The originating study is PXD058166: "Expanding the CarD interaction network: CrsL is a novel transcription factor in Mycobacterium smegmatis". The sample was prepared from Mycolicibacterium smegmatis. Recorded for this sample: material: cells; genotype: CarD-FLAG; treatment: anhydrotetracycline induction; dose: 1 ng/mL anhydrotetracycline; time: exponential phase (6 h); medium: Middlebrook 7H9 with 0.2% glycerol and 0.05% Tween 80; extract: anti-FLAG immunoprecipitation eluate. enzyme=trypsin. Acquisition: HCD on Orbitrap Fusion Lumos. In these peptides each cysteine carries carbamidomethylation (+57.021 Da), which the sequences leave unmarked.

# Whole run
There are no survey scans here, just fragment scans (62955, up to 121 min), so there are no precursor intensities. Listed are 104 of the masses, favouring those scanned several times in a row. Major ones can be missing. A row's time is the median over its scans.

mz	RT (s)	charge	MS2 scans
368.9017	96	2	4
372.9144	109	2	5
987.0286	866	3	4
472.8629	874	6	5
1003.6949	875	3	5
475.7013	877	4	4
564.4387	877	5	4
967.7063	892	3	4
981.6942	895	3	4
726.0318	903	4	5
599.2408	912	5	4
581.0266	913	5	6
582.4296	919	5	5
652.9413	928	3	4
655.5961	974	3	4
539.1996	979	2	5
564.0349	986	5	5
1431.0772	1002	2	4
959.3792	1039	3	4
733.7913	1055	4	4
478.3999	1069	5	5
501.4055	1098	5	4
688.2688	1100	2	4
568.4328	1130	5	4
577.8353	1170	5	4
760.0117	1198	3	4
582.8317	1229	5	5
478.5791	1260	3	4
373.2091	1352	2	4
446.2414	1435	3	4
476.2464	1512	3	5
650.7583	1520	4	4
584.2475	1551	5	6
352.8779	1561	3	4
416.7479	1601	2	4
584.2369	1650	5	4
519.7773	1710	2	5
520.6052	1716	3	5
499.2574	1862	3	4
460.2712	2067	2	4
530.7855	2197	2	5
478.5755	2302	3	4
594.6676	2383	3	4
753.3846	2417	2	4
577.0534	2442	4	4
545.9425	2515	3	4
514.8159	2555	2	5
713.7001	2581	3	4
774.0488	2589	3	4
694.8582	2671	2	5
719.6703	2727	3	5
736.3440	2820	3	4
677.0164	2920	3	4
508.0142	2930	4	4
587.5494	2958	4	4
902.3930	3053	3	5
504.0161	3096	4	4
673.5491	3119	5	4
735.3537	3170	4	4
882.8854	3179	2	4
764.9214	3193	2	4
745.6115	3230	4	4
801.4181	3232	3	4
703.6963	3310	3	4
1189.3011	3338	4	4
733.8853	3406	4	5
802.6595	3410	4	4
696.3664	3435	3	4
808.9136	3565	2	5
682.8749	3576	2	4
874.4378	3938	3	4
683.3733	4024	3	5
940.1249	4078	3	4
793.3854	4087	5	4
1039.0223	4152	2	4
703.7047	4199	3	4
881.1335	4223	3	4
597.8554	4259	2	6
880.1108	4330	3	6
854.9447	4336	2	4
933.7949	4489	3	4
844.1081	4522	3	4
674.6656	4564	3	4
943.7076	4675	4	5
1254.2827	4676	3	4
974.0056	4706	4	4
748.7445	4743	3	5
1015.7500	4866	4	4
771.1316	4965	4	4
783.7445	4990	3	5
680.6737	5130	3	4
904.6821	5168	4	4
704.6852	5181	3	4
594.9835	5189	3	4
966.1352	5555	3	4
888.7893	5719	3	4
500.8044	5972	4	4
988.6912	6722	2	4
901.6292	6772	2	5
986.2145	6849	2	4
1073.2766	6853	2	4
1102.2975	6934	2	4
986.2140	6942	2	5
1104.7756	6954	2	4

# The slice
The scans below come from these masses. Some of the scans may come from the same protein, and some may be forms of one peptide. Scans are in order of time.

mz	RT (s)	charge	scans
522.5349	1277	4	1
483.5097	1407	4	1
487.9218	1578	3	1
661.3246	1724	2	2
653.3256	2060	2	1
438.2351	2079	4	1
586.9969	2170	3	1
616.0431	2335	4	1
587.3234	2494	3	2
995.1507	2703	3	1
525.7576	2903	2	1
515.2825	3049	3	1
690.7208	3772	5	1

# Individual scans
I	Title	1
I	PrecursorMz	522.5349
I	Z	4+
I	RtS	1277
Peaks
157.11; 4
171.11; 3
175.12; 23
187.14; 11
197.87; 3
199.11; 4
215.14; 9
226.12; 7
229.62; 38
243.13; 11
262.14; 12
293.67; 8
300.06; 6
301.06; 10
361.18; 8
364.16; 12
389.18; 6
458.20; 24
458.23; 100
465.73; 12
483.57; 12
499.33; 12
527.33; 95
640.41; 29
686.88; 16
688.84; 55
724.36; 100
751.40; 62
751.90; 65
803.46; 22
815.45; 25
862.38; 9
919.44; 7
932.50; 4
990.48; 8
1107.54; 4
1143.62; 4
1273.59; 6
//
Sequences that fit:
- RLVSAIAGGRPMYEKPADR 90%
Protein: Fatty acid synthase (MSMEI_4637, I7GCU8)
Peaks accounted for:
| m/z | ion |
|---|---|
| 157.11 | y1-18 |
| 175.12 | y1 |
| 229.62 | y4^2 |
| 293.67 | y5^2 |
| 361.18 | y3 |
| 458.23 | y4 |
| 499.33 | a5 |
| 527.33 | b5 |
| 640.41 | b6 |
| 686.88 | b13^2 |
| 688.84 | y12^2 |
| 724.36 | y13^2 |
| 751.40 | b14^2 |
| 751.90 | b14^2 isotope |
| 815.45 | b15^2 |

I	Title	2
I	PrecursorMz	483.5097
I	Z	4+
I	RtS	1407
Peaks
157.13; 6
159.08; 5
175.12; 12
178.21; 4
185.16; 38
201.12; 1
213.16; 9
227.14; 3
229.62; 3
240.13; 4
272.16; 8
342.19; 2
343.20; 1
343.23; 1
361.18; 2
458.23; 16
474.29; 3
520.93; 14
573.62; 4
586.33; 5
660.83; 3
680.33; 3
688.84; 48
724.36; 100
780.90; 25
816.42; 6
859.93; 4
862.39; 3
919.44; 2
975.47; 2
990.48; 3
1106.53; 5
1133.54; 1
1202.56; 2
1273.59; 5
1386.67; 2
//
Relative to scan 1, the neutral mass is about 156.10 Da lighter. Recurring here: that scan's y1, y3, y4, y4^2, y12^2 and y13^2.
Sequences that fit:
- LVSAIAGGRPMYEKPADR 99%
Protein: Fatty acid synthase (MSMEI_4637, I7GCU8)
Peaks accounted for:
| m/z | ion |
|---|---|
| 159.08 | internal-SA |
| 175.12 | y1 |
| 185.16 | a2 |
| 213.16 | b2 |
| 229.62 | y4^2 |
| 272.16 | internal-SAI |
| 342.19 | internal-AGGR |
| 343.20 | internal-SAIA |
| 361.18 | y3 |
| 458.23 | y4 |
| 520.93 | y14^3 |
| 573.62 | y16^3 |
| 586.33 | y5 |
| 680.33 | y12-17^2 |
| 688.84 | y12^2 |
| 724.36 | y13^2 |
| 780.90 | y14^2 |
| 816.42 | y15^2 |
| 859.93 | y16^2 |
| 1106.53 | y9 |

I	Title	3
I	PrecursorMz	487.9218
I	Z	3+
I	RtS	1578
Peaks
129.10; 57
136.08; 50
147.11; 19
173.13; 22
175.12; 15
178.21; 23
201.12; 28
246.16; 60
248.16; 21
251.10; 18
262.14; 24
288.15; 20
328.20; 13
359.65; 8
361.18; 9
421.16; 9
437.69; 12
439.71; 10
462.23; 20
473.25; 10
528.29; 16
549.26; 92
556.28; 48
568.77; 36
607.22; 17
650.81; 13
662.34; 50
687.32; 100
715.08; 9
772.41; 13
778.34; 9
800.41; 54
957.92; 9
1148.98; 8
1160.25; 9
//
Sequences that fit:
- RQEAAMLLSTDAR 99%
Protein: Fatty acid synthase (MSMEI_4637, I7GCU8)
Peaks accounted for:
| m/z | ion |
|---|---|
| 173.13 | internal-LS-28 |
| 175.12 | y1 |
| 201.12 | internal-LS |
| 246.16 | y2 |
| 361.18 | y3 |
| 462.23 | y4 |
| 528.29 | a5 |
| 549.26 | y5 |
| 556.28 | b5 |
| 662.34 | y6 |
| 687.32 | b6 |
| 772.41 | a7 |
| 800.41 | b7 |

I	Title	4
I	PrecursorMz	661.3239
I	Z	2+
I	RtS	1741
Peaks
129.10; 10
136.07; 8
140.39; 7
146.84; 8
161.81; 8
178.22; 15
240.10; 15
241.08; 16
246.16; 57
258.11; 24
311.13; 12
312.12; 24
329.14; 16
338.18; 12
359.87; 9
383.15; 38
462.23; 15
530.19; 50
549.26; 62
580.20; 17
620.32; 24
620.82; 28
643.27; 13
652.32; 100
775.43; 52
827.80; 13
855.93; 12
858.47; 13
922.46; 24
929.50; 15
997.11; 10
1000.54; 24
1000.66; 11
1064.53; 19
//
Relative to scan 3, the neutral mass is about 140.11 Da lighter. Shared peaks include scan 3's y2, y4 and y5.
Sequences that fit:
- QEAAM[Oxidation]LLSTDAR 99%
Protein: Fatty acid synthase (MSMEI_4637, I7GCU8)
Peaks accounted for:
| m/z | ion |
|---|---|
| 240.10 | b2-18 |
| 241.08 | b2-17 |
| 246.16 | y2 |
| 258.11 | b2 |
| 311.13 | b3-18 |
| 312.12 | b3-17 |
| 329.14 | b3 |
| 383.15 | b4-17 |
| 462.23 | y4 |
| 530.19 | b5-17 |
| 549.26 | y5 |
| 643.27 | b6-17 |
| 652.32 | p-18^2 |
| 775.43 | y7 |
| 858.47 | y8-64 |
| 922.46 | y8 |
| 929.50 | y9-64 |
| 1000.54 | y10-64 |
| 1064.53 | y10 |

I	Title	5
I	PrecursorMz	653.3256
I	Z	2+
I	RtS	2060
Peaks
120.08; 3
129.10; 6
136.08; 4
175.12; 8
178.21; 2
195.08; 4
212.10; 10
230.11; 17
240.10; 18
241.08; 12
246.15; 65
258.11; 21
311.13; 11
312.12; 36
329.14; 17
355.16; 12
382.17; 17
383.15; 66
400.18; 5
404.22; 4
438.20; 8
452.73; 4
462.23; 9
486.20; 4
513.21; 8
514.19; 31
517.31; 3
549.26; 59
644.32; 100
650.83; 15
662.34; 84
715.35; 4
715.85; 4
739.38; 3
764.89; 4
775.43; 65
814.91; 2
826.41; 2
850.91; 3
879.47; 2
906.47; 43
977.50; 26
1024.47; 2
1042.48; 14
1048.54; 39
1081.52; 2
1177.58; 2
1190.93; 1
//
Relative to scan 4, the neutral mass is about 16.00 Da lighter. Recurring here: that scan's b2, b3, y2, y4, y5 and y7. Moved by the same mass: that scan's y8 to 906.47, y10 to 1048.54.
Sequences that fit:
- QEAAMLLSTDAR 99%
Protein: Fatty acid synthase (MSMEI_4637, I7GCU8)
Peaks accounted for:
| m/z | ion |
|---|---|
| 175.12 | y1 |
| 230.11 | a2 |
| 240.10 | b2-18 |
| 241.08 | b2-17 |
| 246.15 | y2 |
| 258.11 | b2 |
| 311.13 | b3-18 |
| 312.12 | b3-17 |
| 329.14 | b3 |
| 382.17 | b4-18 |
| 383.15 | b4-17 |
| 400.18 | b4 |
| 462.23 | y4 |
| 513.21 | b5-18 |
| 514.19 | b5-17 |
| 549.26 | y5 |
| 662.34 | y6 |
| 739.38 | b7-18 |
| 775.43 | y7 |
| 826.41 | b8-18 |
| 906.47 | y8 |
| 977.50 | y9 |
| 1042.48 | b10-18 |
| 1048.54 | y10 |
| 1177.58 | y11 |

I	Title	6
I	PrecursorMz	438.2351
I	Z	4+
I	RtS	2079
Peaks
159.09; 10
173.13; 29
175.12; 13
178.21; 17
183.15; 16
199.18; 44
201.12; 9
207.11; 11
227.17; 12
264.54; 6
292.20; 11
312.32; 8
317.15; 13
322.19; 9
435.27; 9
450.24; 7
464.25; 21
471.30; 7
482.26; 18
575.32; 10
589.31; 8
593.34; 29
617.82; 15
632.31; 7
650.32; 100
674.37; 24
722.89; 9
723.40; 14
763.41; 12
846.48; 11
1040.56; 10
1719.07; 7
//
Sequences that fit:
- AAYPLGHGHGPVSALFR 99%
Protein: Hydroxymethylpyrimidine/phosphomethylpyrimidine kinase (thiD, A0QQP1)
Peaks accounted for:
| m/z | ion |
|---|---|
| 175.12 | y1 |
| 322.19 | y2 |
| 435.27 | y3 |
| 482.26 | y14^3 |
| 589.31 | y11^2 |
| 593.34 | y5 |
| 617.82 | y12^2 |
| 674.37 | y13^2 |
| 722.89 | y14^2 |
| 723.40 | y14^2 isotope |
| 846.48 | y8 |
| 1040.56 | y10 |

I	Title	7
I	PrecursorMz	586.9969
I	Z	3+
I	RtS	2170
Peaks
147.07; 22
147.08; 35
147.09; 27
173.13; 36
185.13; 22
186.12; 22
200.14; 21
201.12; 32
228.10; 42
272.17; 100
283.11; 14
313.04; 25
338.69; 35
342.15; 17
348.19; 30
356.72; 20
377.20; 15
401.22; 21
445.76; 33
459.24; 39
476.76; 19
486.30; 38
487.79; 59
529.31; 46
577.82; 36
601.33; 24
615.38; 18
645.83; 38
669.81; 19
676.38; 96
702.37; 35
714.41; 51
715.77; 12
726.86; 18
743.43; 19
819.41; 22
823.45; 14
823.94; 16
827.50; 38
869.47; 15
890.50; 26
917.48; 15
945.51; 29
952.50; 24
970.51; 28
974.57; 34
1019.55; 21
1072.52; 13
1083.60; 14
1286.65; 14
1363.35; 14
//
Sequences that fit:
- LGGKIDGVETIFKEPR 99%
Protein: Cytochrome bc1 complex Rieske iron-sulfur subunit (qcrA, I7GD61)
Peaks accounted for:
| m/z | ion |
|---|---|
| 200.14 | a3 |
| 272.17 | y2 |
| 338.69 | y5^2 |
| 401.22 | y3 |
| 445.76 | y7^2 |
| 476.76 | b10-18^2 |
| 529.31 | y4 |
| 645.83 | y11^2 |
| 676.38 | y5 |
| 702.37 | y12^2 |
| 823.45 | y15^2 |
| 869.47 | b9 |
| 890.50 | y7 |
| 952.50 | b10-18 |
| 970.51 | b10 |
| 1019.55 | y8 |
| 1083.60 | b11 |

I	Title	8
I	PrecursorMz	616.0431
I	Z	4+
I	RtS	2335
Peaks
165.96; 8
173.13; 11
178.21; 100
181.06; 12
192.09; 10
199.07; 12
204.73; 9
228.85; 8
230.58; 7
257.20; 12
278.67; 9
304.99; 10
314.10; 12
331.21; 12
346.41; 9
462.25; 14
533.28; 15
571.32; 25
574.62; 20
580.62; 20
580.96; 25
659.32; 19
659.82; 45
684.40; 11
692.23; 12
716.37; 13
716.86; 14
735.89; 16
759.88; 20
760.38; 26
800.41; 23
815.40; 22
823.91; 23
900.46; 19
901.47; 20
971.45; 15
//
Sequences that fit:
- ESDGDGTTVESEHKLTEIAMGVR 90%
Protein: Cytochrome bc1 complex Rieske iron-sulfur subunit (qcrA, I7GD61)
Peaks accounted for:
| m/z | ion |
|---|---|
| 199.07 | b2-18 |
| 314.10 | b3-18 |
| 331.21 | y3 |
| 462.25 | y4 |
| 533.28 | y5 |
| 735.89 | y13^2 |
| 800.41 | y14^2 |
| 900.46 | y16^2 |

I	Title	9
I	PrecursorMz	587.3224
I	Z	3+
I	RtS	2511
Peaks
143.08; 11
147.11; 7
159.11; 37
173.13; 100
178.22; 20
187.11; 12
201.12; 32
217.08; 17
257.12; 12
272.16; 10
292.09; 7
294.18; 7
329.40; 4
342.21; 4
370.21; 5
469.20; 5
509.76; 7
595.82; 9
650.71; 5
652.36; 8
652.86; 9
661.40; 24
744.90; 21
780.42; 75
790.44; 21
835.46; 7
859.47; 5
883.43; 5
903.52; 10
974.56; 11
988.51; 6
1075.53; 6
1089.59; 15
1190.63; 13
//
Sequences that fit:
- TVAANLTDALEGSTLKR 99%
Protein: Cytochrome bc1 complex Rieske iron-sulfur subunit (qcrA, I7GD61)
Peaks accounted for:
| m/z | ion |
|---|---|
| 143.08 | internal-AA |
| 173.13 | a2 |
| 201.12 | b2 |
| 217.08 | internal-TD |
| 257.12 | internal-AAN |
| 272.16 | b3 |
| 294.18 | y5-17^2 |
| 370.21 | internal-AANL |
| 595.82 | y11^2 |
| 652.36 | y12^2 |
| 652.86 | y12^2 isotope |
| 661.40 | y6 |
| 744.90 | y14^2 |
| 780.42 | y15^2 |
| 790.44 | y7 |
| 903.52 | y8 |
| 974.56 | y9 |
| 1089.59 | y10 |
| 1190.63 | y11 |

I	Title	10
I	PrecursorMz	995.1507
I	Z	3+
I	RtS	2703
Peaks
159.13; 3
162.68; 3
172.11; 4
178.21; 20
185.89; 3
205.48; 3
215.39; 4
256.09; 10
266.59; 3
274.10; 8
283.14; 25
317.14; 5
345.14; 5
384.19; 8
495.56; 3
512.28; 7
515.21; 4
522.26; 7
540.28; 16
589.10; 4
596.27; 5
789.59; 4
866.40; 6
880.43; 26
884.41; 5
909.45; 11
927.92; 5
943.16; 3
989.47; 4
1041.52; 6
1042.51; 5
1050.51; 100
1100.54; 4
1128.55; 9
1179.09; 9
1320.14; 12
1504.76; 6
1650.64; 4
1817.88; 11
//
Sequences that fit:
- GTDAPGQTGVPGQPTDAELAEMSREELVK 90%
Protein: Cytochrome bc1 complex Rieske iron-sulfur subunit (qcrA, I7GD61)
Peaks accounted for:
| m/z | ion |
|---|---|
| 256.09 | b3-18 |
| 274.10 | b3 |
| 283.14 | internal-PGQ |
| 317.14 | a4 |
| 345.14 | b4 |
| 384.19 | internal-PGQT |
| 540.28 | internal-PGQTGV |
| 596.27 | internal-PGQPTD |
| 866.40 | b10-18 |
| 884.41 | b10 |
| 909.45 | y16^2 |
| 989.47 | p-17^3 |
| 1041.52 | y19-18^2 |
| 1050.51 | y19^2 |
| 1128.55 | y21^2 |
| 1179.09 | y22^2 |
| 1320.14 | y25^2 |
| 1504.76 | y13 |
| 1817.88 | y16 |

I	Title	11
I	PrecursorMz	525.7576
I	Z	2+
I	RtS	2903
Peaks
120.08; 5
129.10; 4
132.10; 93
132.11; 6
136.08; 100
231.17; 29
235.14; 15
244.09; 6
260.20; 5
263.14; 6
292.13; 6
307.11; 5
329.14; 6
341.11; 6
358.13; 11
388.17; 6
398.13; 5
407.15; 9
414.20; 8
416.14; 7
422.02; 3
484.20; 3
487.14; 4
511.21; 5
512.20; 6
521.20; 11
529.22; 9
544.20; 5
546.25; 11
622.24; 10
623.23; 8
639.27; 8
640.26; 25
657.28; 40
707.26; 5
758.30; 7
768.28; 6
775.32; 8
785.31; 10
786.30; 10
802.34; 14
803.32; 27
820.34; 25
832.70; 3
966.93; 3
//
Sequences that fit:
- LGENDQYVL 99%
Protein: Fatty acid synthase (MSMEI_4637, I7GCU8)
Peaks accounted for:
| m/z | ion |
|---|---|
| 132.10 | y1 |
| 136.08 | immonium Y |
| 231.17 | y2 |
| 235.14 | internal-YV-28 |
| 244.09 | internal-EN |
| 263.14 | internal-YV |
| 292.13 | internal-QY |
| 358.13 | internal-NDQ |
| 407.15 | internal-DQY |
| 414.20 | b4 |
| 416.14 | internal-GEND |
| 511.21 | b5-18 |
| 512.20 | b5-17 |
| 521.20 | internal-NDQY |
| 529.22 | b5 |
| 639.27 | b6-18 |
| 640.26 | b6-17 |
| 657.28 | b6 |
| 802.34 | b7-18 |
| 803.32 | b7-17 |
| 820.34 | b7 |

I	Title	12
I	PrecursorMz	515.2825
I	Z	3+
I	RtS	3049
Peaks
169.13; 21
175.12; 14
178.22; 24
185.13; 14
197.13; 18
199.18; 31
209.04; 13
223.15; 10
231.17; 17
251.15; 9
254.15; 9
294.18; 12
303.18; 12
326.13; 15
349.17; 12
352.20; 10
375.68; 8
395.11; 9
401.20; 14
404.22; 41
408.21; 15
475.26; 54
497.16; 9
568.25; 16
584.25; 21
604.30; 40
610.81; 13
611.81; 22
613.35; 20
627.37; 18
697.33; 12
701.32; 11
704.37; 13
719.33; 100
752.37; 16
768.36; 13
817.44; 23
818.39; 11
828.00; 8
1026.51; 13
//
Sequences that fit:
- LITGIEVVDEATQR 99%
Protein: Hydroxymethylpyrimidine/phosphomethylpyrimidine kinase (thiD, A0QQP1)
Peaks accounted for:
| m/z | ion |
|---|---|
| 175.12 | y1 |
| 199.18 | a2 |
| 303.18 | y2 |
| 401.20 | internal-TGIE |
| 404.22 | y3 |
| 475.26 | y4 |
| 604.30 | y5 |
| 627.37 | b6 |
| 701.32 | y6-18 |
| 719.33 | y6 |
| 818.39 | y7 |

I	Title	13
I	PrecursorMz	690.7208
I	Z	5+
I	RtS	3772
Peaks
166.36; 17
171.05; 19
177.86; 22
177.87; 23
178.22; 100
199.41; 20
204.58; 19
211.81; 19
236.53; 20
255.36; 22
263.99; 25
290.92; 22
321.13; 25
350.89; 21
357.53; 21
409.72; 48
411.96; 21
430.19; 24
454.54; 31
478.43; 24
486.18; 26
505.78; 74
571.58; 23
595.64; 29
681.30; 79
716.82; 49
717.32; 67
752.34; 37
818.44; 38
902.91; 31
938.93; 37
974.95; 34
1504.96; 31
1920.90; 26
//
Sequences that fit:
- IDTGHDHGAGDTLAAAAACALAHGMDMPDAVAFAK 60%
- another sequence or form 40%
Protein: Hydroxymethylpyrimidine/phosphomethylpyrimidine kinase (thiD, A0QQP1), if the peptide is right
Peaks accounted for:
| m/z | ion |
|---|---|
| 409.72 | y8^2 |
| 454.54 | b14^3 |
| 681.30 | b14^2 |
| 716.82 | b15^2 |
| 717.32 | b15^2 isotope |
| 752.34 | b16^2 |
| 818.44 | y8 |
| 902.91 | y17^2 |

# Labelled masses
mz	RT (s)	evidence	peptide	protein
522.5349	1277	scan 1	RLVSAIAGGRPMYEKPADR	Fatty acid synthase (I7GCU8)
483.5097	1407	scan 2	LVSAIAGGRPMYEKPADR	Fatty acid synthase (I7GCU8)
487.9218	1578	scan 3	RQEAAMLLSTDAR	Fatty acid synthase (I7GCU8)
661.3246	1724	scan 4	QEAAM[Oxidation]LLSTDAR	Fatty acid synthase (I7GCU8)
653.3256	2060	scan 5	QEAAMLLSTDAR	Fatty acid synthase (I7GCU8)
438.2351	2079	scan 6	AAYPLGHGHGPVSALFR	thiD
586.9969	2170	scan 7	LGGKIDGVETIFKEPR	qcrA
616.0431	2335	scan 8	ESDGDGTTVESEHKLTEIAMGVR	qcrA
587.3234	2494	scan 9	TVAANLTDALEGSTLKR	qcrA
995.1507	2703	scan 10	GTDAPGQTGVPGQPTDAELAEMSREELVK	qcrA
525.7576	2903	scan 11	LGENDQYVL	Fatty acid synthase (I7GCU8)
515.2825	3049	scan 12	LITGIEVVDEATQR	thiD
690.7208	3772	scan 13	IDTGHDHGAGDTLAAAAACALAHGMDMPDAVAFAK (uncertain)	thiD, if the peptide is right

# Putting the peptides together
- Scans 1, 2, 3, 4, 5 and 11: 5 peptides of Fatty acid synthase (MSMEI_4637, I7GCU8). These scans cover residues 3040-3058 and 3068-3089 of its 3089 residues.
- Scans 6 and 12: 2 peptides of Hydroxymethylpyrimidine/phosphomethylpyrimidine kinase (thiD, A0QQP1). These scans cover residues 156-169 and 257-273 of its 278 residues. Scan 13 may belong here too.
- Scans 7, 8, 9 and 10: 4 peptides of Cytochrome bc1 complex Rieske iron-sulfur subunit (qcrA, I7GD61). These scans cover residues 29-73, 176-192 and 287-309 of its 421 residues.